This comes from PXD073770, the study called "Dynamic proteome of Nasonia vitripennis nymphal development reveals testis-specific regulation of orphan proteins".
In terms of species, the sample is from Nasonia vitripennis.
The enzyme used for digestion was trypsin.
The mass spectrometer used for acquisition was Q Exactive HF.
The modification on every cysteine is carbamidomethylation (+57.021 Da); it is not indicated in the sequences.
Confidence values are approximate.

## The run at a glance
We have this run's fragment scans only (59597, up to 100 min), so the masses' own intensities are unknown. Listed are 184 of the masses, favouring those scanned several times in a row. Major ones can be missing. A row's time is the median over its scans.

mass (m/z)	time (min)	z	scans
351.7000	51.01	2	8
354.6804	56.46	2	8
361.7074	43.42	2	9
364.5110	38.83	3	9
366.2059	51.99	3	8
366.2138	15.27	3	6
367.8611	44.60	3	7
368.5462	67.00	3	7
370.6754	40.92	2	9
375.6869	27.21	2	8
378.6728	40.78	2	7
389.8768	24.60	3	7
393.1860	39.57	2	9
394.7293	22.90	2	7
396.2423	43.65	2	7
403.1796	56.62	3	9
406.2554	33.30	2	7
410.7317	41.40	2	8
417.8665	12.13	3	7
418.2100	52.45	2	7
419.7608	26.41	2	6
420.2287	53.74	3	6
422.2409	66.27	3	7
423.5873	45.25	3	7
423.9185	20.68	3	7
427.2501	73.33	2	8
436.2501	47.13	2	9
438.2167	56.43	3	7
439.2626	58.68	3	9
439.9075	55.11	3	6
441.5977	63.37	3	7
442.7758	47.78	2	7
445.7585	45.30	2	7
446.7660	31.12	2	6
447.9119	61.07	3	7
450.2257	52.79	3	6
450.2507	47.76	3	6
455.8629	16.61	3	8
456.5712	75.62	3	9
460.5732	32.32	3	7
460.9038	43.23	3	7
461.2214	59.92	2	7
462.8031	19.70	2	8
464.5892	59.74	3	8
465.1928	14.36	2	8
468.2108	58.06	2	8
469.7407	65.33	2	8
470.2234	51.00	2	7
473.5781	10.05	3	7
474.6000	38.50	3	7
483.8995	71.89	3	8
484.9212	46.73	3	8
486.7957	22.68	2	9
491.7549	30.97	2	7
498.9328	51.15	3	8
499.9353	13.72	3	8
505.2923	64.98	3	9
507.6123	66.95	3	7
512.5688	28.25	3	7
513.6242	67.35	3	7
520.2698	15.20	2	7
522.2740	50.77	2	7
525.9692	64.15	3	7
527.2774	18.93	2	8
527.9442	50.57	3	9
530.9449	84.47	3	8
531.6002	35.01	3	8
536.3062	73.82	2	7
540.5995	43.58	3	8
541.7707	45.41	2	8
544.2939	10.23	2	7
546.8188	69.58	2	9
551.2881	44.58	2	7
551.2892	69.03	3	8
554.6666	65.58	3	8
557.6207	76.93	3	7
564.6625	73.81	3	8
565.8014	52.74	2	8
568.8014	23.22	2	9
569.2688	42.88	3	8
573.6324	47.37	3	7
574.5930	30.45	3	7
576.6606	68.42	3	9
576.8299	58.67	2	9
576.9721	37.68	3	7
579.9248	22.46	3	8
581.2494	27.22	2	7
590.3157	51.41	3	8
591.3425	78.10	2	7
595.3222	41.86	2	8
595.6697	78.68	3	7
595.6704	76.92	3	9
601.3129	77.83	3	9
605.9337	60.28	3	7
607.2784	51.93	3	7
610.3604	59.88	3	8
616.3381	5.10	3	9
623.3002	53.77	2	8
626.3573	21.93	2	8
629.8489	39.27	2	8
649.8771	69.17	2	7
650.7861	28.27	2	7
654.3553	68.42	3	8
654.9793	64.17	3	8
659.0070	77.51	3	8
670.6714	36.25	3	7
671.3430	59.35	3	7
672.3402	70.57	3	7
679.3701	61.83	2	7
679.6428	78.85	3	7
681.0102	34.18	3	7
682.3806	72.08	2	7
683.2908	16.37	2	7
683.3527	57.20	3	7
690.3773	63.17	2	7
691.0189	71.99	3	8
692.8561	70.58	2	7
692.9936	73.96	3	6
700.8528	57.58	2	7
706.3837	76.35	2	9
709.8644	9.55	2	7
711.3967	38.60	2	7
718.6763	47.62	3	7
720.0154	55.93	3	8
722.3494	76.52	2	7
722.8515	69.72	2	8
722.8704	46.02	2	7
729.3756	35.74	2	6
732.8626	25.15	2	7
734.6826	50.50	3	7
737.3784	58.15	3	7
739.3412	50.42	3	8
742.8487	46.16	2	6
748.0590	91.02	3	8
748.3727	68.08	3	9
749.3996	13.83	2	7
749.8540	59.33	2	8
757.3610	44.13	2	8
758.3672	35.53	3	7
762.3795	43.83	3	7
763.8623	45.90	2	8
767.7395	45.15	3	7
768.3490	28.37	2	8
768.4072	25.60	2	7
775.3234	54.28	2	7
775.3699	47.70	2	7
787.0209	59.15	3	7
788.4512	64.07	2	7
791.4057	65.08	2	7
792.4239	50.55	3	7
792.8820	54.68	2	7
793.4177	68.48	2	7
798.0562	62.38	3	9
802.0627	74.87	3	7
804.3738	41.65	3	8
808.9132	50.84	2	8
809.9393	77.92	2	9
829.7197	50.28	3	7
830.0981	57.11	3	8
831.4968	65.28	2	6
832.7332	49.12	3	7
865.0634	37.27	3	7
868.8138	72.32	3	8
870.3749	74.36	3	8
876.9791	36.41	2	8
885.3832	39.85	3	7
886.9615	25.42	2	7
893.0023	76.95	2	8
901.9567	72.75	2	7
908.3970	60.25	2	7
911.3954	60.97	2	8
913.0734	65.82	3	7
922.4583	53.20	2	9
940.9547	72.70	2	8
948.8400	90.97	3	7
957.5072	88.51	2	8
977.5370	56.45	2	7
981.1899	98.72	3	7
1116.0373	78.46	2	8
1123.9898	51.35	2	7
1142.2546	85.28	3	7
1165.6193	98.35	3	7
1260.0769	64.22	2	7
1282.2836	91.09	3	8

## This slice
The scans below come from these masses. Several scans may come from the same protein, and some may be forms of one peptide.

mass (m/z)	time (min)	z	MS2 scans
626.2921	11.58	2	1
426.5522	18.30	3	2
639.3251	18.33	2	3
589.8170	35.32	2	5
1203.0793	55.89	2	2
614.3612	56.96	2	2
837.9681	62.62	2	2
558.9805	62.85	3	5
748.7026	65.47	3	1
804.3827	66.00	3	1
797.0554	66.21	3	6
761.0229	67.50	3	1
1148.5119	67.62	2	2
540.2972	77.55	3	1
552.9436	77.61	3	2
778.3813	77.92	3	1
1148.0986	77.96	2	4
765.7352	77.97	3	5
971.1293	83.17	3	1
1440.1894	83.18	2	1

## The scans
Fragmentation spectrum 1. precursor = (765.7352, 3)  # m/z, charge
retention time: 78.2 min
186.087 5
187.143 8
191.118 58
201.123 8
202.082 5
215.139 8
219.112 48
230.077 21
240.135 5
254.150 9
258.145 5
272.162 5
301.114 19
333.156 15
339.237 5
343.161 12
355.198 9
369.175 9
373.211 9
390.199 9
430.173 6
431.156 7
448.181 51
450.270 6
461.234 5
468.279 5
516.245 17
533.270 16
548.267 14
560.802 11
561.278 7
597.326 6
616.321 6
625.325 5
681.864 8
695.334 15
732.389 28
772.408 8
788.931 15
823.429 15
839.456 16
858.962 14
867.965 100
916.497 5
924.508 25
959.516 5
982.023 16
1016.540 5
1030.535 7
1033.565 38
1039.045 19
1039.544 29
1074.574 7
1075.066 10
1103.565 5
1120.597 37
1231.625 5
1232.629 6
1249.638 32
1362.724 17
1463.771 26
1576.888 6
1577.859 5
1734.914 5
Interpreted peaks: 390.199 -> y3 | 461.234 -> y4 | 548.267 -> y5 | 695.334 -> y6 | 823.429 -> y7 | 1033.565 -> y9 | 1120.597 -> y10 | 560.802 -> y10(2+) | 1249.638 -> y11 | 625.325 -> y11(2+) | 1362.724 -> y12 | 681.864 -> y12(2+) | 1463.771 -> y13 | 732.389 -> y13(2+) | 788.931 -> y14(2+) | 839.456 -> y15(2+) | 1734.914 -> y16 | 867.965 -> y16(2+) | 924.508 -> y17(2+) | 982.023 -> y18(2+) | 1039.045 -> y19(2+) | 219.112 -> b2 | 333.156 -> b3 | 448.181 -> b4 | 258.145 -> y2-H2O | 1016.540 -> y9-NH3 | 1103.565 -> y10-NH3 | 1231.625 -> y11-H2O | 616.321 -> y11-H2O(2+) | 858.962 -> y16-H2O(2+) | 1030.535 -> y19-NH3(2+) | 430.173 -> b4-H2O | 431.156 -> b4-NH3 | 191.118 -> a2 | 186.087 -> internal AN | 187.143 -> internal TI-CO | 202.082 -> internal ND-CO | 215.139 -> internal TI | 230.077 -> internal ND | 254.150 -> internal IGT-H2O | 272.162 -> internal IGT | 301.114 -> internal AND | 339.237 -> internal PIK | 343.161 -> internal NDI | 373.211 -> internal GTIT | 1039.544 -> y19(2+) iso1 | 1232.629 -> y11-H2O iso1
Potential peptides:
* FANDIGTITLESPIKFSANEK: very high
Protein: Peptidase S1 domain-containing protein (100114610, A0A7M7IQW6)

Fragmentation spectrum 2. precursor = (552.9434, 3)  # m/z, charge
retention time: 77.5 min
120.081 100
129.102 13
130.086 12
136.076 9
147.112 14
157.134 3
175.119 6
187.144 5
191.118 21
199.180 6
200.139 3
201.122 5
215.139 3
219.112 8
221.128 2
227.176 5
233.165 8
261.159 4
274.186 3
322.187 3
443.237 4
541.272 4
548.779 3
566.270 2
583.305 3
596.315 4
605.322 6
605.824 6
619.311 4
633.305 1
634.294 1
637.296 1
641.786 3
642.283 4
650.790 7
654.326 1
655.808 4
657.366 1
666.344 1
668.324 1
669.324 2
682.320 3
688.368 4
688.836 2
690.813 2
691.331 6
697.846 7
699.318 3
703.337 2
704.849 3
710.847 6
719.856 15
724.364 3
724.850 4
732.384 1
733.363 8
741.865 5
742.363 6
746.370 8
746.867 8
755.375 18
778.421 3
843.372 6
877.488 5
Interpreted peaks: 147.112 -> y1 | 548.779 -> y10(2+) | 605.322 -> y11(2+) | 719.856 -> y13(2+) | 755.375 -> y14(2+) | 219.112 -> b2 | 129.102 -> y1-H2O | 130.086 -> y1-NH3 | 596.315 -> y11-H2O(2+) | 654.326 -> y12-NH3(2+) | 710.847 -> y13-H2O(2+) | 746.370 -> y14-H2O(2+) | 746.867 -> y14-NH3(2+) | 191.118 -> a2 | 187.144 -> internal TI-CO | 215.139 -> internal TI | 120.081 -> F immonium | 605.824 -> y11(2+) iso1
Potential peptides:
* FANDIGTITLESPIK, carrying a calcium ion in place of two protons (+37.947 Da) at an undetermined site: low
* AGQKGYHHRTEMNK: very low
Different peptides fit this precursor.
Protein: Peptidase S1 domain-containing protein (100114610, A0A7M7IQW6), if the peptide is right

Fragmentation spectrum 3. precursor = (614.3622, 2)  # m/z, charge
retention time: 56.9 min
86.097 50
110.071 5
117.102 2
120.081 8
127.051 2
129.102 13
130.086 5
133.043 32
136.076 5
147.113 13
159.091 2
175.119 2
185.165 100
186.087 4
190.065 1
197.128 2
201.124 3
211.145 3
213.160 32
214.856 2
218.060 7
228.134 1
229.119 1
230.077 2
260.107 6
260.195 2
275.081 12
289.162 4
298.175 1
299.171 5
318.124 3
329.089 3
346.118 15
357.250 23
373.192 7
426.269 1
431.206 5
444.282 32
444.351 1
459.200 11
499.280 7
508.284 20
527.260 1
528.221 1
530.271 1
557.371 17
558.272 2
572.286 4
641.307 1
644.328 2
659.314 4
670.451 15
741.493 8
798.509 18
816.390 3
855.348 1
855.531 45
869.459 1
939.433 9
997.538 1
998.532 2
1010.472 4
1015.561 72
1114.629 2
Interpreted peaks: 147.113 -> y1 | 260.195 -> y2 | 357.250 -> y3 | 444.282 -> y4 | 557.371 -> y5 | 670.451 -> y6 | 741.493 -> y7 | 798.509 -> y8 | 855.531 -> y9 | 1015.561 -> y10 | 508.284 -> y10(2+) | 1114.629 -> y11 | 213.160 -> b2 | 373.192 -> b3 | 558.272 -> b6 | 129.102 -> y1-H2O | 130.086 -> y1-NH3 | 426.269 -> y4-H2O | 998.532 -> y10-NH3 | 499.280 -> y10-H2O(2+) | 185.165 -> a2 | 186.087 -> internal GGA | 190.065 -> internal CG-CO | 201.124 -> internal IS | 211.145 -> internal PI | 218.060 -> internal CG | 260.107 -> internal VC | 275.081 -> internal CGG | 298.175 -> internal ISP | 299.171 -> internal GGAI | 346.118 -> internal CGGA | 86.097 -> L/I immonium | 133.043 -> C(cam) immonium
Potential peptides:
* LVCGGAIISPIK: very high
Protein: Peptidase S1 domain-containing protein (100114610, A0A7M7IQW6)

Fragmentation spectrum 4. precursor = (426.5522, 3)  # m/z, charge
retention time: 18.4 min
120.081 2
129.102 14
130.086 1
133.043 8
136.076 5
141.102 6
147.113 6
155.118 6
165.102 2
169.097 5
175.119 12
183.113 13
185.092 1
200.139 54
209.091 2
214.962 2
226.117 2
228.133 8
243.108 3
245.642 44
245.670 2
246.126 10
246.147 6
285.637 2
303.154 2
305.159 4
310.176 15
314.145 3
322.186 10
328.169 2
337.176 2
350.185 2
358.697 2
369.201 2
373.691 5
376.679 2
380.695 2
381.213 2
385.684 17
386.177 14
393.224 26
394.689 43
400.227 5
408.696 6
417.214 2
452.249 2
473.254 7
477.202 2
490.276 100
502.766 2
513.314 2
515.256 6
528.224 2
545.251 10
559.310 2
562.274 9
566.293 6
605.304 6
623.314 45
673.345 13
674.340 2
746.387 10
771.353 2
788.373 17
Interpreted peaks: 175.119 -> y1 | 322.186 -> y2 | 393.224 -> y3 | 490.276 -> y4 | 245.642 -> y4(2+) | 605.304 -> y5 | 303.154 -> y5(2+) | 502.766 -> y8(2+) | 559.310 -> y9(2+) | 545.251 -> b4 | 673.345 -> b5 | 337.176 -> b5(2+) | 788.373 -> b6 | 394.689 -> b6(2+) | 305.159 -> y2-NH3 | 473.254 -> y4-NH3 | 528.224 -> b4-NH3 | 328.169 -> b5-H2O(2+) | 771.353 -> b6-NH3 | 385.684 -> b6-H2O(2+) | 386.177 -> b6-NH3(2+) | 133.043 -> a1 | 246.126 -> a2 | 141.102 -> internal PA-CO | 169.097 -> internal PA | 400.227 -> internal RDK | 513.314 -> internal LRDK | 515.256 -> internal RDKD | 120.081 -> F immonium
Potential peptides:
* CLRDKDPAFR: very high
Protein: Peptidase S1 domain-containing protein (100114610, A0A7M7IQW6)
Likely interfering peptide: NLGNAAYK (2+), giving 147.113 -> y1 | 228.133 -> b2 | 310.176 -> y2 | 381.213 -> y3 | 452.249 -> y4 | 566.293 -> y5 | 623.314 -> y6

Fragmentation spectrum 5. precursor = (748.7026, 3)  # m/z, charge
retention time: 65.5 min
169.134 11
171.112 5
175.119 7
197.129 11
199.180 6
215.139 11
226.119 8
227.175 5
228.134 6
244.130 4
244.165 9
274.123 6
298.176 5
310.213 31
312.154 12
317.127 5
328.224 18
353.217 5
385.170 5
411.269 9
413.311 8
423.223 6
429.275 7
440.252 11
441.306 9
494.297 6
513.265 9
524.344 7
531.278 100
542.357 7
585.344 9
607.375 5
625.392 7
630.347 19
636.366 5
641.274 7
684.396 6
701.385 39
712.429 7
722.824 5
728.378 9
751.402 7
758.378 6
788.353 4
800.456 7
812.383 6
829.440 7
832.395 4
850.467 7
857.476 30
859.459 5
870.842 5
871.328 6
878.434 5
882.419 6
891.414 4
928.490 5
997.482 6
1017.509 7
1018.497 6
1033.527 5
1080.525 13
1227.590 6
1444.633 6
Interpreted peaks: 531.278 -> y5 | 630.347 -> y6 | 701.385 -> y7 | 800.456 -> y8 | 857.476 -> y9 | 1017.509 -> y10 | 244.130 -> b2 | 440.252 -> b4 | 636.366 -> b6 | 751.402 -> b7 | 850.467 -> b8 | 1080.525 -> b10 | 1227.590 -> b11 | 1444.633 -> b13 | 722.824 -> b13(2+) | 513.265 -> y5-H2O | 226.119 -> b2-H2O | 423.223 -> b4-NH3 | 169.134 -> internal PV-CO | 171.112 -> internal VA | 197.129 -> internal PV | 228.134 -> internal GVA | 312.154 -> internal PVD | 317.127 -> internal CGV | 385.170 -> internal PGTE
Potential peptides:
* DKPVPVDVN[Deamidated]DFCGVAVPGTEK: high
Protein: Peptidase S1 domain-containing protein (100114610, A0A7M7IQW6)

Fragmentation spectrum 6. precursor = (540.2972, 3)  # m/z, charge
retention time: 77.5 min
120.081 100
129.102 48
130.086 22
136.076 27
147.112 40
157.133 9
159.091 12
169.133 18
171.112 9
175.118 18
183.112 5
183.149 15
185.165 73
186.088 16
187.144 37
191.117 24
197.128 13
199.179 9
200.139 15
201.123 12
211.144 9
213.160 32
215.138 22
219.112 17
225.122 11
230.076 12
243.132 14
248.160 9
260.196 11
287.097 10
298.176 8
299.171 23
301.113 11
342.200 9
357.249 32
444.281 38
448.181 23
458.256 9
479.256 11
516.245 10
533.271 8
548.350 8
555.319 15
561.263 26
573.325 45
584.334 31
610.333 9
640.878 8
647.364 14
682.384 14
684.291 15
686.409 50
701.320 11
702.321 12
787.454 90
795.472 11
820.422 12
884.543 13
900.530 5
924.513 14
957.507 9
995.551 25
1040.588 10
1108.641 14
Against scan 1, this peptide measures about 676.31 Da lighter. The peaks in common include scan 1's b2 and b4. Moved by the same mass: that scan's y7 to 147.112 (y1 here), y9 to 357.249 (y3 here), y10 to 444.281 (y4 here), y11 to 573.325 (y5 here), y12 to 686.409 (y6 here).
Interpreted peaks: 147.112 -> y1 | 260.196 -> y2 | 357.249 -> y3 | 444.281 -> y4 | 573.325 -> y5 | 686.409 -> y6 | 787.454 -> y7 | 900.530 -> y8 | 219.112 -> b2 | 448.181 -> b4 | 561.263 -> b5 | 129.102 -> y1-H2O | 130.086 -> y1-NH3 | 555.319 -> y5-H2O | 1040.588 -> y10-H2O | 701.320 -> b7-H2O | 191.117 -> a2 | 533.271 -> a5 | 171.112 -> internal IG | 183.149 -> internal PI-CO | 186.088 -> internal AN | 187.144 -> internal TI-CO | 197.128 -> internal TI-H2O | 211.144 -> internal PI | 215.138 -> internal TI | 225.122 -> internal LE-H2O | 230.076 -> internal ND | 243.132 -> internal LE | 298.176 -> internal SPI | 301.113 -> internal AND | 120.081 -> F immonium
Potential peptides:
* FANDIGTITLESPIK: very high
Protein: Peptidase S1 domain-containing protein (100114610, A0A7M7IQW6)

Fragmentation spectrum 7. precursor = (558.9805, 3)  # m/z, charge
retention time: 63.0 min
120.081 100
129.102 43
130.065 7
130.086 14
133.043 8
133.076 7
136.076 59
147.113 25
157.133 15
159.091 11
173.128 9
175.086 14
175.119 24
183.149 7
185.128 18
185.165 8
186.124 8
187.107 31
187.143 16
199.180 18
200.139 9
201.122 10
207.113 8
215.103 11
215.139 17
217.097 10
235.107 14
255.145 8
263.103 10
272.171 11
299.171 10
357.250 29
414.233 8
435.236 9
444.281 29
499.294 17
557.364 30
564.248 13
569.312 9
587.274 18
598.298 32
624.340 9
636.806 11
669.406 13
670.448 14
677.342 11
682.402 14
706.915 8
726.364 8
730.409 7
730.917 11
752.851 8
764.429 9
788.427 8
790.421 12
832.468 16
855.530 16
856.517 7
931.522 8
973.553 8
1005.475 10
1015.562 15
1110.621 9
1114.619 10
Against scan 3, the neutral mass is about 447.21 Da heavier. Shared peaks include that scan's y1, y3, y4, y5, y6, y9, y10 and y11. Shifted by that mass: scan 3's b6 to 1005.475 (b10 here).
Interpreted peaks: 147.113 -> y1 | 357.250 -> y3 | 444.281 -> y4 | 557.364 -> y5 | 670.448 -> y6 | 855.530 -> y9 | 1015.562 -> y10 | 1114.619 -> y11 | 706.915 -> y14(2+) | 764.429 -> y15(2+) | 263.103 -> b2 | 1005.475 -> b10 | 129.102 -> y1-H2O | 130.086 -> y1-NH3 | 669.406 -> y13-H2O(2+) | 235.107 -> a2 | 299.171 -> internal GGAI | 414.233 -> internal DGKL | 120.081 -> F immonium | 133.043 -> C(cam) immonium
Potential peptides:
* FDGKLVCGGAIISPIK: very high
Protein: Peptidase S1 domain-containing protein (100114610, A0A7M7IQW6)

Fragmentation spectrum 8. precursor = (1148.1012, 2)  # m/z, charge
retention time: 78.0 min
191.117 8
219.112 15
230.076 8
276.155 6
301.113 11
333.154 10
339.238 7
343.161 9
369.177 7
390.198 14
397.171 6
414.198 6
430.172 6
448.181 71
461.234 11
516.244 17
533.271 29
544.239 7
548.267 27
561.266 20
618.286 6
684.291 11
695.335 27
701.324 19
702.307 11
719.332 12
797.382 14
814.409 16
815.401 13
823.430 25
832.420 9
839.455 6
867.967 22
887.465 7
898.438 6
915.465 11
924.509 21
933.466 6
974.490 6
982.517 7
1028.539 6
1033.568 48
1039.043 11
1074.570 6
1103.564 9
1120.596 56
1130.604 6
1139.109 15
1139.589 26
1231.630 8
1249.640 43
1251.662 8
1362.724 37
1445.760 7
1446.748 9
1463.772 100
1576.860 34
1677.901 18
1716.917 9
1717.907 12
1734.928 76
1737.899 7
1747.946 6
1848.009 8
The same neutral mass as scan 1, in a different charge state and at about the same time. Shared peaks include scan 1's y11, y12, y13, y15(2+), y16, y16(2+), y17(2+) and y19(2+).
Interpreted peaks: 276.155 -> y2 | 390.198 -> y3 | 461.234 -> y4 | 548.267 -> y5 | 695.335 -> y6 | 823.430 -> y7 | 1033.568 -> y9 | 1120.596 -> y10 | 1249.640 -> y11 | 1362.724 -> y12 | 1463.772 -> y13 | 1576.860 -> y14 | 1677.901 -> y15 | 839.455 -> y15(2+) | 1734.928 -> y16 | 867.967 -> y16(2+) | 1848.009 -> y17 | 924.509 -> y17(2+) | 1039.043 -> y19(2+) | 1074.570 -> y20(2+) | 219.112 -> b2 | 333.154 -> b3 | 448.181 -> b4 | 561.266 -> b5 | 618.286 -> b6 | 719.332 -> b7 | 832.420 -> b8 | 933.466 -> b9 | 1103.564 -> y10-NH3 | 1231.630 -> y11-H2O | 1445.760 -> y13-H2O | 1446.748 -> y13-NH3 | 1716.917 -> y16-H2O | 1717.907 -> y16-NH3 | 430.172 -> b4-H2O | 544.239 -> b5-NH3 | 701.324 -> b7-H2O | 702.307 -> b7-NH3 | 814.409 -> b8-H2O | 1028.539 -> b10-H2O | 191.117 -> a2 | 533.271 -> a5 | 1139.589 -> parent-NH3(2+) | 230.076 -> internal ND | 301.113 -> internal AND | 339.238 -> internal PIK | 343.161 -> internal NDI | 414.198 -> internal ANDI
Potential peptides:
* FANDIGTITLESPIKFSANEK: very high
Protein: Peptidase S1 domain-containing protein (100114610, A0A7M7IQW6)

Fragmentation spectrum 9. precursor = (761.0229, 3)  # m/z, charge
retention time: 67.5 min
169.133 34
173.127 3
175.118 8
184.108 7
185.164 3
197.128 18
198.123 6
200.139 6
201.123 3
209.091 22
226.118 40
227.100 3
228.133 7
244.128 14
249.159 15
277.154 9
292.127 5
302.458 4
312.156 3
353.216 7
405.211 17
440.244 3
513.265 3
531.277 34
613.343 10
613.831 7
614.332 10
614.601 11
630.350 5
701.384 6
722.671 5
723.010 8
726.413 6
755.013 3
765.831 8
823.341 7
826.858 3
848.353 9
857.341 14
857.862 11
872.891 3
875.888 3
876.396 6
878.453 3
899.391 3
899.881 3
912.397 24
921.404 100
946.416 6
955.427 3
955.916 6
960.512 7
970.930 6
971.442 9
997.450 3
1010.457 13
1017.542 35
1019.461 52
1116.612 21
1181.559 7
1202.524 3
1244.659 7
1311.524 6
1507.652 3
Interpreted peaks: 531.277 -> y5 | 630.350 -> y6 | 701.384 -> y7 | 765.831 -> y14(2+) | 823.341 -> y15(2+) | 872.891 -> y16(2+) | 921.404 -> y17(2+) | 970.930 -> y18(2+) | 1019.461 -> y19(2+) | 722.671 -> y20(3+) | 244.128 -> b2 | 440.244 -> b4 | 875.888 -> b16(2+) | 513.265 -> y5-H2O | 912.397 -> y17-H2O(2+) | 1010.457 -> y19-H2O(2+) | 226.118 -> b2-H2O | 227.100 -> b2-NH3 | 755.013 -> parent-H2O(3+) | 169.133 -> internal PV-CO | 197.128 -> internal PV | 228.133 -> internal GVA | 312.156 -> internal PVD | 723.010 -> y20(3+) iso1 | 876.396 -> b16(2+) iso1
Potential peptides:
* DKPVPVDVNDFCGVAVPGTEK + a potassium ion in place of a proton (+37.956 Da) (site open): low
Protein: Peptidase S1 domain-containing protein (100114610, A0A7M7IQW6), if the peptide is right

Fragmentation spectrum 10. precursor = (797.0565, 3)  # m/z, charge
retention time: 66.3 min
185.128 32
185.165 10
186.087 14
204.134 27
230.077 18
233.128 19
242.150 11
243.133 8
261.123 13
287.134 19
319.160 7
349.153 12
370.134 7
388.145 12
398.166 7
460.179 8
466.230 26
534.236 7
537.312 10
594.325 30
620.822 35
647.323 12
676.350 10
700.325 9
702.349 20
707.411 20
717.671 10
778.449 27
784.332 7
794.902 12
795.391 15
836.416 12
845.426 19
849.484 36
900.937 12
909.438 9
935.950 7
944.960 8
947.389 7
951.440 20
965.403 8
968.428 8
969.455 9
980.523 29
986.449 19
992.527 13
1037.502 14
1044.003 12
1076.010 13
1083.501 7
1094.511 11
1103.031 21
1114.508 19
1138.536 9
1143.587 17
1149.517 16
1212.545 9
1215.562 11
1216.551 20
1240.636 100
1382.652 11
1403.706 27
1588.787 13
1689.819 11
Interpreted peaks: 204.134 -> y2 | 319.160 -> y3 | 466.230 -> y4 | 594.325 -> y5 | 707.411 -> y6 | 778.449 -> y7 | 849.484 -> y8 | 980.523 -> y9 | 1143.587 -> y10 | 1240.636 -> y11 | 620.822 -> y11(2+) | 1403.706 -> y12 | 702.349 -> y12(2+) | 1588.787 -> y14 | 794.902 -> y14(2+) | 1689.819 -> y15 | 845.426 -> y15(2+) | 909.438 -> y16(2+) | 944.960 -> y17(2+) | 1103.031 -> y21(2+) | 1138.536 -> y22(2+) | 185.128 -> b2 | 242.150 -> b3 | 700.325 -> b8 | 986.449 -> b11 | 1149.517 -> b12 | 836.416 -> y15-H2O(2+) | 900.937 -> y16-NH3(2+) | 935.950 -> y17-H2O(2+) | 1094.511 -> y21-NH3(2+) | 968.428 -> b11-H2O | 186.087 -> internal GQ | 233.128 -> internal YP-CO | 261.123 -> internal YP | 287.134 -> internal QTG | 349.153 -> internal GQY | 534.236 -> internal PYMAA | 647.323 -> internal PYMAAI
Potential peptides:
* LAGGSDAQTGQYPYMAAIKFDGK: very high
Protein: Peptidase S1 domain-containing protein (100114610, A0A7M7IQW6)

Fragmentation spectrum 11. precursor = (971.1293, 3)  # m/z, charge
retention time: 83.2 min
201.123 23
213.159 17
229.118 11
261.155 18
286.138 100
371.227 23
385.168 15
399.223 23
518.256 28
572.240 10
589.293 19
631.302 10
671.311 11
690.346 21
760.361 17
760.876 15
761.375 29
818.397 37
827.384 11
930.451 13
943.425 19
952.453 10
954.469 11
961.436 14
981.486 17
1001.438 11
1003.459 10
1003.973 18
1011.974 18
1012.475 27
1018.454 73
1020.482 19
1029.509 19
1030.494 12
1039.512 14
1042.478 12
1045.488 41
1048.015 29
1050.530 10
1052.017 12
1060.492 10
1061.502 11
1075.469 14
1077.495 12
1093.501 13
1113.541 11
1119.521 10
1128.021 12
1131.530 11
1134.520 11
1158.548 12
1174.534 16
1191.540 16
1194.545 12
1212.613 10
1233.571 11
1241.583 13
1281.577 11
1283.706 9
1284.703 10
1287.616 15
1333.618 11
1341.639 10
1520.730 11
Interpreted peaks: 261.155 -> y2 | 518.256 -> y5 | 589.293 -> y6 | 690.346 -> y7 | 761.375 -> y8 | 818.397 -> y9 | 1093.501 -> y11 | 1194.545 -> y12 | 1281.577 -> y13 | 286.138 -> b3 | 399.223 -> b4 | 930.451 -> b9 | 1029.509 -> b10 | 1158.548 -> b11 | 1018.454 -> y10-H2O | 1075.469 -> y11-H2O | 1341.639 -> b13-H2O | 371.227 -> a4 | 385.168 -> internal PTAD
Potential peptides:
* AVDLPTADFVENSVATSTGW[Dioxidation]GATAGAENK: high
Protein: Peptidase S1 domain-containing protein (100114610, A0A7M7IQW6)

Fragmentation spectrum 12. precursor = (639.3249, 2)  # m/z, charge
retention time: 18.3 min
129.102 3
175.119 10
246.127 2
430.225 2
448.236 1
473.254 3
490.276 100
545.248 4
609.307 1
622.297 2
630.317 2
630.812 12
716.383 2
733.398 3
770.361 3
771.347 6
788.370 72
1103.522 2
The same neutral mass as scan 4, at another charge and at about the same time. The peaks in common include scan 4's b4, b6, y1 and y4.
Interpreted peaks: 175.119 -> y1 | 490.276 -> y4 | 733.398 -> y6 | 430.225 -> b3 | 545.248 -> b4 | 788.370 -> b6 | 1103.522 -> b9 | 473.254 -> y4-NH3 | 770.361 -> b6-H2O | 771.347 -> b6-NH3 | 246.127 -> a2 | 630.317 -> parent-H2O(2+) | 630.812 -> parent-NH3(2+)
Potential peptides:
* CLRDKDPAFR: high
Protein: Peptidase S1 domain-containing protein (100114610, A0A7M7IQW6)

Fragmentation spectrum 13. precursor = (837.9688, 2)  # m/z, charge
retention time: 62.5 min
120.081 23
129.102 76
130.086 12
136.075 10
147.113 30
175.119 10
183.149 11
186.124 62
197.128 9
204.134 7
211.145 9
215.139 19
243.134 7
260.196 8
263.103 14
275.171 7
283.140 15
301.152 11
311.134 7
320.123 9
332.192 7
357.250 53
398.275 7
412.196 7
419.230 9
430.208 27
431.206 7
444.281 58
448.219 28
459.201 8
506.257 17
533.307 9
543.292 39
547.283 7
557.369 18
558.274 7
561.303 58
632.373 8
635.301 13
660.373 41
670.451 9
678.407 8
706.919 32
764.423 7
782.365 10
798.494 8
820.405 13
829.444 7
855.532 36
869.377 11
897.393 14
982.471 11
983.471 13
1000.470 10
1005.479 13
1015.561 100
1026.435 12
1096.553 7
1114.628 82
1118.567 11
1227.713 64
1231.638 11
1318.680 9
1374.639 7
Same neutral mass as scan 7, in a different charge state and at about the same time. The peaks in common include scan 7's y3, y4, y5, y6, y9, y10, y11 and y14(2+).
Interpreted peaks: 147.113 -> y1 | 260.196 -> y2 | 357.250 -> y3 | 444.281 -> y4 | 557.369 -> y5 | 670.451 -> y6 | 855.532 -> y9 | 1015.561 -> y10 | 1114.628 -> y11 | 1227.713 -> y12 | 678.407 -> y13(2+) | 706.919 -> y14(2+) | 263.103 -> b2 | 320.123 -> b3 | 448.219 -> b4 | 561.303 -> b5 | 660.373 -> b6 | 820.405 -> b7 | 1005.479 -> b10 | 1118.567 -> b11 | 1318.680 -> b13 | 129.102 -> y1-H2O | 130.086 -> y1-NH3 | 430.208 -> b4-H2O | 543.292 -> b5-H2O | 533.307 -> a5 | 632.373 -> a6 | 829.444 -> parent-NH3(2+) | 183.149 -> internal PI-CO | 186.124 -> internal GK | 211.145 -> internal PI | 301.152 -> internal DGK | 398.275 -> internal GKLV | 120.081 -> F immonium
Potential peptides:
* FDGKLVCGGAIISPIK: very high
Protein: Peptidase S1 domain-containing protein (100114610, A0A7M7IQW6)
Likely interfering peptide: EIETYHNLLEGGQEDFESSGAGK (3+), giving 204.134 -> y2 | 243.134 -> b2 | 275.171 -> y3 | 332.192 -> y4 | 506.257 -> y6 | 635.301 -> y7 | 782.365 -> y8 | 897.393 -> y9 | 1000.470 -> b8 | 1026.435 -> y10

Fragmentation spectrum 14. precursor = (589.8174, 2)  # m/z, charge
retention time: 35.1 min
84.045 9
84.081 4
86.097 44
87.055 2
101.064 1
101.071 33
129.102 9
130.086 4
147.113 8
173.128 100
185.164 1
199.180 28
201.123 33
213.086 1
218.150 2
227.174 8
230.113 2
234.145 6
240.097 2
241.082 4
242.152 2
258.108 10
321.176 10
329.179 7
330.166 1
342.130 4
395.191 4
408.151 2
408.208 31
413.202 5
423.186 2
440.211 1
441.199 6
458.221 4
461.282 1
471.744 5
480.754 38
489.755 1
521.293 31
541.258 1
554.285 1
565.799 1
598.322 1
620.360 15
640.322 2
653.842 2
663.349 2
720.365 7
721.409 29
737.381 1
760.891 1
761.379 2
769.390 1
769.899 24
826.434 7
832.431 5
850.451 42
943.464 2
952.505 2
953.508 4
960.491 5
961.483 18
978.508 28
Interpreted peaks: 147.113 -> y1 | 234.145 -> y2 | 321.176 -> y3 | 408.208 -> y4 | 521.293 -> y5 | 620.360 -> y6 | 721.409 -> y7 | 850.451 -> y8 | 978.508 -> y9 | 489.755 -> y9(2+) | 201.123 -> b2 | 329.179 -> b3 | 458.221 -> b4 | 129.102 -> y1-H2O | 130.086 -> y1-NH3 | 960.491 -> y9-H2O | 961.483 -> y9-NH3 | 480.754 -> y9-H2O(2+) | 440.211 -> b4-H2O | 441.199 -> b4-NH3 | 541.258 -> b5-H2O | 173.128 -> a2 | 230.113 -> internal QE-CO | 240.097 -> internal QE-H2O | 242.152 -> internal LQ | 258.108 -> internal QE | 330.166 -> internal ETV | 84.045 -> E-H2O immonium | 84.081 -> K-NH3 immonium | 86.097 -> L/I immonium | 101.071 -> Q immonium
Potential peptides:
* SLQETVISSSK: very high
Protein: Peptidase S1 domain-containing protein (100114610, A0A7M7IQW6)

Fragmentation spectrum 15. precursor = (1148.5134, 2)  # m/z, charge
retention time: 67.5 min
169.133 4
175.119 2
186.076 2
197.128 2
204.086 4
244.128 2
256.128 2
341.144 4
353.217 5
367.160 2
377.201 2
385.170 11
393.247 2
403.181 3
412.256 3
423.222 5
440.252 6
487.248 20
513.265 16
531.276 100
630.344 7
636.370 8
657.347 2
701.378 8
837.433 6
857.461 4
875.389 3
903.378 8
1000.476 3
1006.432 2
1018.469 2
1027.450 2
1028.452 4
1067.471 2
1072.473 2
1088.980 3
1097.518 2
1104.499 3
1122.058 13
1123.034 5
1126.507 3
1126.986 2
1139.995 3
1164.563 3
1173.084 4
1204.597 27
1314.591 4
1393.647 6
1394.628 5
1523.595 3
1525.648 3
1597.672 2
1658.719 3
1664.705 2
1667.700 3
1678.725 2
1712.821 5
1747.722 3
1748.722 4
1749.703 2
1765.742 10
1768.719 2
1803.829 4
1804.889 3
Against scan 5, this peptide measures about 51.93 Da heavier. Shared peaks include that scan's b2, b4, b6, y5, y6, y7 and y9.
Interpreted peaks: 377.201 -> y3 | 531.276 -> y5 | 630.344 -> y6 | 701.378 -> y7 | 857.461 -> y9 | 1164.563 -> y11 | 1393.647 -> y13 | 244.128 -> b2 | 440.252 -> b4 | 636.370 -> b6 | 903.378 -> b8 | 1765.742 -> b16 | 513.265 -> y5-H2O | 1000.476 -> y10-NH3 | 423.222 -> b4-NH3 | 1747.722 -> b16-H2O | 1748.722 -> b16-NH3 | 412.256 -> a4 | 1139.995 -> parent-NH3(2+) | 169.133 -> internal PV-CO | 197.128 -> internal PV | 256.128 -> internal PGT | 385.170 -> internal PGTE | 393.247 -> internal PVPV
Potential peptides:
* DKPVPVDVNDFCGVAVPGTEK plus an iron(III) ion in place of three protons (+52.911 Da), site not determined: high
Protein: Peptidase S1 domain-containing protein (100114610, A0A7M7IQW6)

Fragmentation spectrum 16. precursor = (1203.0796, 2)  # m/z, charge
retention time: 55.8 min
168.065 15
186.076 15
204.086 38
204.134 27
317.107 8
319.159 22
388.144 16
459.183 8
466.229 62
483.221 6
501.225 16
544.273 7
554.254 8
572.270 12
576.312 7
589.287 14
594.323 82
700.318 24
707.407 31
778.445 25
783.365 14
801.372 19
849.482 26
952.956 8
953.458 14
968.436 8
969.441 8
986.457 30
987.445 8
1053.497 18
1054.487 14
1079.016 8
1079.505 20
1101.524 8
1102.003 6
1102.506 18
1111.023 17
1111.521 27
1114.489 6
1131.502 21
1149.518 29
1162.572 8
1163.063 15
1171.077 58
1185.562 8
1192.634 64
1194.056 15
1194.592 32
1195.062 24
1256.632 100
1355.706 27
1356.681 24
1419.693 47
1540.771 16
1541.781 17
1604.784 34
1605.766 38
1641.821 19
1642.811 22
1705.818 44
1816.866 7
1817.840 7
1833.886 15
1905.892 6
Against scan 10, the neutral mass is about 16.00 Da heavier. The peaks in common include scan 10's b12, y2, y3, y4, y5, y6, y7 and y8. Moved by the same mass, divided by the ion's charge: that scan's y11 to 1256.632, y12 to 1419.693, y14 to 1604.784, y15 to 1705.818, y17(2+) to 952.956.
Interpreted peaks: 204.134 -> y2 | 319.159 -> y3 | 466.229 -> y4 | 594.323 -> y5 | 707.407 -> y6 | 778.445 -> y7 | 849.482 -> y8 | 1256.632 -> y11 | 1419.693 -> y12 | 1604.784 -> y14 | 1705.818 -> y15 | 1833.886 -> y16 | 952.956 -> y17(2+) | 1111.023 -> y21(2+) | 501.225 -> b6 | 572.270 -> b7 | 700.318 -> b8 | 801.372 -> b9 | 986.457 -> b11 | 1149.518 -> b12 | 1101.524 -> b21(2+) | 576.312 -> y5-H2O | 1192.634 -> y11-CH4SO | 1355.706 -> y12-CH4SO | 1540.771 -> y14-CH4SO | 1641.821 -> y15-CH4SO | 1816.866 -> y16-NH3 | 1079.016 -> y21-CH4SO(2+) | 1102.003 -> y21-H2O(2+) | 1102.506 -> y21-NH3(2+) | 483.221 -> b6-H2O | 554.254 -> b7-H2O | 783.365 -> b9-H2O | 968.436 -> b11-H2O | 969.441 -> b11-NH3 | 1131.502 -> b12-H2O | 544.273 -> a7 | 1171.077 -> parent-CH4SO(2+) | 1194.056 -> parent-H2O(2+) | 317.107 -> internal GGSD | 953.458 -> y17(2+) iso1 | 1111.521 -> y21(2+) iso1 | 1541.781 -> y14-CH4SO iso1 | 1642.811 -> y15-CH4SO iso1
Potential peptides:
* LAGGSDAQTGQYPYM[Oxidation]AAIKFDGK: very high
Protein: Peptidase S1 domain-containing protein (100114610, A0A7M7IQW6)

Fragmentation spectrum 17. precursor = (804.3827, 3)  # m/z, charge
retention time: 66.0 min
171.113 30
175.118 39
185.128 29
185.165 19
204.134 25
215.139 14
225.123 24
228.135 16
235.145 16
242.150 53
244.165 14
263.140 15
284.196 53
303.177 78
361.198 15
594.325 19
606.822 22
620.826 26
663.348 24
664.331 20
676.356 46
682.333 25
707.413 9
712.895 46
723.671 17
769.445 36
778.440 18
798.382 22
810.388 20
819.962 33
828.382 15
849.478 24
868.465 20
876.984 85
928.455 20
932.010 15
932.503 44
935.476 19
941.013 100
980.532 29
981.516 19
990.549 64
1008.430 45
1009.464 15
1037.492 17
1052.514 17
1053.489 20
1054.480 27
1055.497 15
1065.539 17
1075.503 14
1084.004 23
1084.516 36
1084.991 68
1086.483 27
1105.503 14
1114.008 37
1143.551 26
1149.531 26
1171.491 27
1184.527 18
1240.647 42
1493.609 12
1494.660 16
Relative to scan 10, the neutral mass is about 21.98 Da heavier. Shared peaks include that scan's y2, y5, y6, y7, y8, y9, y11 and y11(2+). Shifted by that mass, divided by the ion's charge: that scan's b11 to 1008.430, b12 to 1171.491, y21(2+) to 1114.008, y22(2+) to 1149.531.
Interpreted peaks: 204.134 -> y2 | 594.325 -> y5 | 707.413 -> y6 | 778.440 -> y7 | 849.478 -> y8 | 980.532 -> y9 | 1240.647 -> y11 | 620.826 -> y11(2+) | 1114.008 -> y21(2+) | 1149.531 -> y22(2+) | 185.128 -> b2 | 242.150 -> b3 | 1008.430 -> b11 | 1171.491 -> b12 | 1105.503 -> y21-NH3(2+) | 798.382 -> parent-H2O(3+)
Potential peptides:
* LAGGSDAQTGQYPYMAAIKFDGK with a sodium ion in place of a proton (+21.982 Da) (unlocalised): high
Protein: Peptidase S1 domain-containing protein (100114610, A0A7M7IQW6)

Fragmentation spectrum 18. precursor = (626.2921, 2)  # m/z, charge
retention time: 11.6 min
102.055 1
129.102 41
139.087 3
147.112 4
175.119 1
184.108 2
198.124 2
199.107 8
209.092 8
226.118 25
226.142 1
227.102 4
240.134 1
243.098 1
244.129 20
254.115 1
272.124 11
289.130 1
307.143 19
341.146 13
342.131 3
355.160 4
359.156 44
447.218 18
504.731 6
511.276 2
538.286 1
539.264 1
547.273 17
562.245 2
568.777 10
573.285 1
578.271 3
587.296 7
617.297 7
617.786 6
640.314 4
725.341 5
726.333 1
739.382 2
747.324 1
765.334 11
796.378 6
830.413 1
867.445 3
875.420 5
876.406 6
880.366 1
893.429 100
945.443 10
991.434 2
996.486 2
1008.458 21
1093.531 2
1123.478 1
Interpreted peaks: 147.112 -> y1 | 307.143 -> y2 | 578.271 -> y4 | 725.341 -> y5 | 796.378 -> y6 | 893.429 -> y7 | 447.218 -> y7(2+) | 1008.458 -> y8 | 504.731 -> y8(2+) | 568.777 -> y9(2+) | 244.129 -> b2 | 359.156 -> b3 | 830.413 -> b7 | 945.443 -> b8 | 129.102 -> y1-H2O | 289.130 -> y2-H2O | 875.420 -> y7-H2O | 876.406 -> y7-NH3 | 991.434 -> y8-NH3 | 226.118 -> b2-H2O | 227.102 -> b2-NH3 | 341.146 -> b3-H2O | 342.131 -> b3-NH3 | 587.296 -> internal PAFRD | 747.324 -> internal PAFRDC
Potential peptides:
* DKDPAFRDCK: very high
Protein: Peptidase S1 domain-containing protein (100114610, A0A7M7IQW6)

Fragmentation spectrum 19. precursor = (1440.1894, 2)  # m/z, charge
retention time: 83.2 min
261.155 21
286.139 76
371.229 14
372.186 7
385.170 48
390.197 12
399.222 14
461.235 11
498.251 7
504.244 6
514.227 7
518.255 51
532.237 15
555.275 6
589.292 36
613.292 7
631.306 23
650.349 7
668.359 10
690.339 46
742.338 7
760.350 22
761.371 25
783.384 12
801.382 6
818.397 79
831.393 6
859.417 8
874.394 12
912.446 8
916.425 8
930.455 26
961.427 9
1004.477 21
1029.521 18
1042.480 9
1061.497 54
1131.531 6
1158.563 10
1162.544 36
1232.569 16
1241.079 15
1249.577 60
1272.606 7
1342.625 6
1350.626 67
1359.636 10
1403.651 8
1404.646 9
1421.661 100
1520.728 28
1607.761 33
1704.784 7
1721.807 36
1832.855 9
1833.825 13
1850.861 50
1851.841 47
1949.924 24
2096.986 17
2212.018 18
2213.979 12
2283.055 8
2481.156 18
Compared with scan 11, this peptide measures about 32.00 Da lighter. The peaks in common include that scan's b10, b11, y2, y5, y6, y7, y8 and y9. Moved by the same mass: that scan's y11 to 1061.497, y12 to 1162.544, y13 to 1249.577.
Interpreted peaks: 261.155 -> y2 | 390.197 -> y3 | 461.235 -> y4 | 518.255 -> y5 | 589.292 -> y6 | 690.339 -> y7 | 761.371 -> y8 | 818.397 -> y9 | 1004.477 -> y10 | 1061.497 -> y11 | 1162.544 -> y12 | 1249.577 -> y13 | 1350.626 -> y14 | 1421.661 -> y15 | 1520.728 -> y16 | 1607.761 -> y17 | 1721.807 -> y18 | 1850.861 -> y19 | 1949.924 -> y20 | 2096.986 -> y21 | 2212.018 -> y22 | 2283.055 -> y23 | 2481.156 -> y25 | 1241.079 -> y25(2+) | 286.139 -> b3 | 399.222 -> b4 | 668.359 -> b7 | 783.384 -> b8 | 930.455 -> b9 | 1029.521 -> b10 | 1158.563 -> b11 | 1272.606 -> b12 | 1359.636 -> b13 | 372.186 -> y3-H2O | 1403.651 -> y15-H2O | 1704.784 -> y18-NH3 | 1833.825 -> y19-NH3 | 650.349 -> b7-H2O | 912.446 -> b9-H2O | 371.229 -> a4 | 385.170 -> internal PTAD | 532.237 -> internal PTADF | 631.306 -> internal PTADFV | 1404.646 -> y15-H2O iso1
Potential peptides:
* AVDLPTADFVENSVATSTGWGATAGAENK: very high
Protein: Peptidase S1 domain-containing protein (100114610, A0A7M7IQW6)

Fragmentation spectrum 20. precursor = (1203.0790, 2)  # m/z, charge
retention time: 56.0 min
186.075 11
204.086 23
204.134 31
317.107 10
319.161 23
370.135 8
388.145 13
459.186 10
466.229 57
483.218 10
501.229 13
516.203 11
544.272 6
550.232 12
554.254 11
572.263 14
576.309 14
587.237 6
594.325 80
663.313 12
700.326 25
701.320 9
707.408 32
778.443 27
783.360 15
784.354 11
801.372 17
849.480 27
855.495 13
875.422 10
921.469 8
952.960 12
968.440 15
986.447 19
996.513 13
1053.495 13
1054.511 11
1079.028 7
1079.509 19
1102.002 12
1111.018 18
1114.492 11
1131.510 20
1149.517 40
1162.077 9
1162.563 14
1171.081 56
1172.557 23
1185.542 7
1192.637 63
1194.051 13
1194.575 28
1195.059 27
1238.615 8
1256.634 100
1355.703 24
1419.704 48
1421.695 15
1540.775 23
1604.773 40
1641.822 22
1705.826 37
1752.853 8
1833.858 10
The same precursor as scan 16 and at about the same time. The peaks in common include that scan's y8, y11, y12, y14, y15, y16, y17(2+) and y21(2+).
Interpreted peaks: 204.134 -> y2 | 319.161 -> y3 | 466.229 -> y4 | 594.325 -> y5 | 707.408 -> y6 | 778.443 -> y7 | 849.480 -> y8 | 996.513 -> y9 | 1256.634 -> y11 | 1419.704 -> y12 | 1604.773 -> y14 | 1705.826 -> y15 | 1833.858 -> y16 | 952.960 -> y17(2+) | 1111.018 -> y21(2+) | 501.229 -> b6 | 572.263 -> b7 | 700.326 -> b8 | 801.372 -> b9 | 986.447 -> b11 | 1149.517 -> b12 | 576.309 -> y5-H2O | 1192.637 -> y11-CH4SO | 1238.615 -> y11-H2O | 1355.703 -> y12-CH4SO | 1540.775 -> y14-CH4SO | 1641.822 -> y15-CH4SO | 1102.002 -> y21-H2O(2+) | 483.218 -> b6-H2O | 554.254 -> b7-H2O | 783.360 -> b9-H2O | 784.354 -> b9-NH3 | 968.440 -> b11-H2O | 1131.510 -> b12-H2O | 544.272 -> a7 | 1171.081 -> parent-CH4SO(2+) | 1194.575 -> parent-NH3(2+) | 317.107 -> internal GGSD | 550.232 -> internal PYM[Oxidation]AA | 663.313 -> internal PYM[Oxidation]AAI
Potential peptides:
* LAGGSDAQTGQYPYM[Oxidation]AAIKFDGK: very high
Protein: Peptidase S1 domain-containing protein (100114610, A0A7M7IQW6)

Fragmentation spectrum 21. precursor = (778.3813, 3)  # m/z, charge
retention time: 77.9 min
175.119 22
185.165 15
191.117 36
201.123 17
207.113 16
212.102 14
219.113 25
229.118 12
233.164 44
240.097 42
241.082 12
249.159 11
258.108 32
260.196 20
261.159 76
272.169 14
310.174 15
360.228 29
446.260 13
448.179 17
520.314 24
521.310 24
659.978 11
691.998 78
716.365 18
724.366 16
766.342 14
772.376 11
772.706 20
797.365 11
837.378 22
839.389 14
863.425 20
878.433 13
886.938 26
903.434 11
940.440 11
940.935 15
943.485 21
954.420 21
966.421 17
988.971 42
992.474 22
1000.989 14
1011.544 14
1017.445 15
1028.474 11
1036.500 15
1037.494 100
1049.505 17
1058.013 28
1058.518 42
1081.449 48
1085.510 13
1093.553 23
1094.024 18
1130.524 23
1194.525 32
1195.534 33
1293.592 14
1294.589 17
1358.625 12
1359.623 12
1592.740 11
Interpreted peaks: 886.938 -> y16(2+) | 943.485 -> y17(2+) | 1000.989 -> y18(2+) | 1058.013 -> y19(2+) | 1093.553 -> y20(2+) | 219.113 -> b2 | 448.179 -> b4 | 1094.024 -> b20(2+) | 878.433 -> y16-NH3(2+) | 992.474 -> y18-NH3(2+) | 1049.505 -> y19-NH3(2+) | 1195.534 -> b11-H2O | 1085.510 -> b20-NH3(2+) | 191.117 -> a2 | 772.376 -> parent-H2O(3+) | 772.706 -> parent-NH3(3+) | 1058.518 -> y19(2+) iso1
Potential peptides:
* FANDIGTITLESPIKFSANEK and a calcium ion in place of two protons (+37.947 Da), position not fixed by the fragments: low
Protein: Peptidase S1 domain-containing protein (100114610, A0A7M7IQW6), if the peptide is right

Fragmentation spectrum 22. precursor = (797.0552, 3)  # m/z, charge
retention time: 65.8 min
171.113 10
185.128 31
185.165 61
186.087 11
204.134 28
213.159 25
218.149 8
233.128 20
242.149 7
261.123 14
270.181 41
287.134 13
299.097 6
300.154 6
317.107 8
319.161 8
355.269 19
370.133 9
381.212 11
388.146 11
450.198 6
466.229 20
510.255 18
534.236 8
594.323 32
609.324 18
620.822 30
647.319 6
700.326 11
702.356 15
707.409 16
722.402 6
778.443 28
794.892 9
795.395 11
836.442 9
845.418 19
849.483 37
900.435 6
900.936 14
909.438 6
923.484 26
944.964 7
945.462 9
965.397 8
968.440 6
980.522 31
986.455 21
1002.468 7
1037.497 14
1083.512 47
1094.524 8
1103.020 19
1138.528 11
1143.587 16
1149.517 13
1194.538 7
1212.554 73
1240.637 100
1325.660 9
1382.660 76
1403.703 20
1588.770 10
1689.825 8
Same precursor as scan 10. The peaks in common include that scan's y14, y14(2+), y15, y15(2+), y16(2+), y17(2+), y21(2+) and y22(2+).
Interpreted peaks: 204.134 -> y2 | 319.161 -> y3 | 466.229 -> y4 | 594.323 -> y5 | 707.409 -> y6 | 778.443 -> y7 | 849.483 -> y8 | 980.522 -> y9 | 1143.587 -> y10 | 1240.637 -> y11 | 620.822 -> y11(2+) | 1403.703 -> y12 | 702.356 -> y12(2+) | 1588.770 -> y14 | 794.892 -> y14(2+) | 1689.825 -> y15 | 845.418 -> y15(2+) | 909.438 -> y16(2+) | 944.964 -> y17(2+) | 1002.468 -> y18(2+) | 1103.020 -> y21(2+) | 1138.528 -> y22(2+) | 185.128 -> b2 | 242.149 -> b3 | 700.326 -> b8 | 986.455 -> b11 | 1149.517 -> b12 | 381.212 -> y7-NH3(2+) | 900.435 -> y16-H2O(2+) | 900.936 -> y16-NH3(2+) | 968.440 -> b11-H2O | 186.087 -> internal GQ | 233.128 -> internal YP-CO | 261.123 -> internal YP | 287.134 -> internal QTG | 317.107 -> internal GGSD | 450.198 -> internal TGQY | 534.236 -> internal PYMAA | 647.319 -> internal PYMAAI | 795.395 -> y14(2+) iso1 | 945.462 -> y17(2+) iso1
Potential peptides:
* LAGGSDAQTGQYPYMAAIKFDGK: very high
Protein: Peptidase S1 domain-containing protein (100114610, A0A7M7IQW6)
Likely interfering peptide: VIGIECSNIVEYAK (2+), giving 213.159 -> b2 | 218.149 -> y2 | 270.181 -> b3 | 510.255 -> y4 | 609.324 -> y5 | 722.402 -> y6 | 923.484 -> y8 | 1083.512 -> y9 | 1212.554 -> y10 | 1382.660 -> y12

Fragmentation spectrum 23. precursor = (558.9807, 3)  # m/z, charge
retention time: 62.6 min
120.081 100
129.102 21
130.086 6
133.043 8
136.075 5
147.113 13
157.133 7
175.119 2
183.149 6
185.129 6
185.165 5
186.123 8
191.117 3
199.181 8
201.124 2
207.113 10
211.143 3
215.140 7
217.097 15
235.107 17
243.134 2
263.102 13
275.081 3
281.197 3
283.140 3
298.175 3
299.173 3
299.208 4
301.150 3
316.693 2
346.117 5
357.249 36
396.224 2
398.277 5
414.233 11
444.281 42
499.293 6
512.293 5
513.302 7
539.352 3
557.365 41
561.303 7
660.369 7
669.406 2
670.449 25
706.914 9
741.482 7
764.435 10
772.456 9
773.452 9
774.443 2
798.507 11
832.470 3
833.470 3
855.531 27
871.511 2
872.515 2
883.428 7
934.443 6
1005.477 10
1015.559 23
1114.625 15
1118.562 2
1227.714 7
The same precursor as scan 7 and at about the same time. Recurring here: scan 7's y4, y5, y6, y9, y10, y11, y14(2+) and y15(2+).
Interpreted peaks: 147.113 -> y1 | 357.249 -> y3 | 444.281 -> y4 | 557.365 -> y5 | 670.449 -> y6 | 741.482 -> y7 | 798.507 -> y8 | 855.531 -> y9 | 1015.559 -> y10 | 1114.625 -> y11 | 1227.714 -> y12 | 706.914 -> y14(2+) | 764.435 -> y15(2+) | 263.102 -> b2 | 561.303 -> b5 | 660.369 -> b6 | 934.443 -> b9 | 1005.477 -> b10 | 1118.562 -> b11 | 129.102 -> y1-H2O | 130.086 -> y1-NH3 | 539.352 -> y5-H2O | 669.406 -> y13-H2O(2+) | 235.107 -> a2 | 157.133 -> internal AI-CO | 183.149 -> internal PI-CO | 185.129 -> internal AI | 186.123 -> internal GK | 201.124 -> internal IS | 211.143 -> internal PI | 275.081 -> internal CGG | 298.175 -> internal ISP | 299.173 -> internal GGAI | 299.208 -> internal GKL | 301.150 -> internal DGK | 346.117 -> internal CGGA | 398.277 -> internal GKLV | 414.233 -> internal DGKL | 120.081 -> F immonium | 133.043 -> C(cam) immonium
Potential peptides:
* FDGKLVCGGAIISPIK: very high
Protein: Peptidase S1 domain-containing protein (100114610, A0A7M7IQW6)

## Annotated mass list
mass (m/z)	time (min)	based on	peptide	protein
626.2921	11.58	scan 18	DKDPAFRDCK	Peptidase S1 domain-containing protein (A0A7M7IQW6)
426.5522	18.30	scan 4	CLRDKDPAFR	Peptidase S1 domain-containing protein (A0A7M7IQW6)
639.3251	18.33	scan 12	CLRDKDPAFR	Peptidase S1 domain-containing protein (A0A7M7IQW6)
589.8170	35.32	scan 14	SLQETVISSSK	Peptidase S1 domain-containing protein (A0A7M7IQW6)
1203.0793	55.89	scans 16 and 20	LAGGSDAQTGQYPYM[Oxidation]AAIKFDGK	Peptidase S1 domain-containing protein (A0A7M7IQW6)
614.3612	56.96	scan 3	LVCGGAIISPIK	Peptidase S1 domain-containing protein (A0A7M7IQW6)
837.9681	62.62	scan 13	FDGKLVCGGAIISPIK	Peptidase S1 domain-containing protein (A0A7M7IQW6)
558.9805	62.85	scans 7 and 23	FDGKLVCGGAIISPIK	Peptidase S1 domain-containing protein (A0A7M7IQW6)
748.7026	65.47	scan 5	DKPVPVDVN[Deamidated]DFCGVAVPGTEK	Peptidase S1 domain-containing protein (A0A7M7IQW6)
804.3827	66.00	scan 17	LAGGSDAQTGQYPYMAAIKFDGK + a sodium ion in place of a proton (+21.982 Da) (site open)	Peptidase S1 domain-containing protein (A0A7M7IQW6)
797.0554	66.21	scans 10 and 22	LAGGSDAQTGQYPYMAAIKFDGK	Peptidase S1 domain-containing protein (A0A7M7IQW6)
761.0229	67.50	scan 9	DKPVPVDVNDFCGVAVPGTEK + a potassium ion in place of a proton (+37.956 Da) (site open) (only a guess)	Peptidase S1 domain-containing protein (A0A7M7IQW6), if the peptide is right
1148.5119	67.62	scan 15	DKPVPVDVNDFCGVAVPGTEK with an iron(III) ion in place of three protons (+52.911 Da); the site is not settled	Peptidase S1 domain-containing protein (A0A7M7IQW6)
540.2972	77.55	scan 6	FANDIGTITLESPIK	Peptidase S1 domain-containing protein (A0A7M7IQW6)
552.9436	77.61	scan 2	FANDIGTITLESPIK plus a calcium ion in place of two protons (+37.947 Da), site not determined (only a guess)	Peptidase S1 domain-containing protein (A0A7M7IQW6), if the peptide is right
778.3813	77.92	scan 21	FANDIGTITLESPIKFSANEK plus a calcium ion in place of two protons (+37.947 Da), site not determined (only a guess)	Peptidase S1 domain-containing protein (A0A7M7IQW6), if the peptide is right
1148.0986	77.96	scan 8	FANDIGTITLESPIKFSANEK	Peptidase S1 domain-containing protein (A0A7M7IQW6)
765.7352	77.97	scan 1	FANDIGTITLESPIKFSANEK	Peptidase S1 domain-containing protein (A0A7M7IQW6)
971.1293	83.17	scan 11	AVDLPTADFVENSVATSTGW[Dioxidation]GATAGAENK	Peptidase S1 domain-containing protein (A0A7M7IQW6)
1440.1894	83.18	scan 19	AVDLPTADFVENSVATSTGWGATAGAENK	Peptidase S1 domain-containing protein (A0A7M7IQW6)

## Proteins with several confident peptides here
- Scans 1, 3, 4, 5, 6, 7, 8, 10, 11, 12, 13, 14, 15, 16, 17, 18, 19, 20, 22 and 23: 10 peptides of Peptidase S1 domain-containing protein (100114610, A0A7M7IQW6). These scans cover residues 27-61, 72-84, 119-168, 175-185 and 192-212 of its 262 residues. Scans 2, 9 and 21 may belong here too.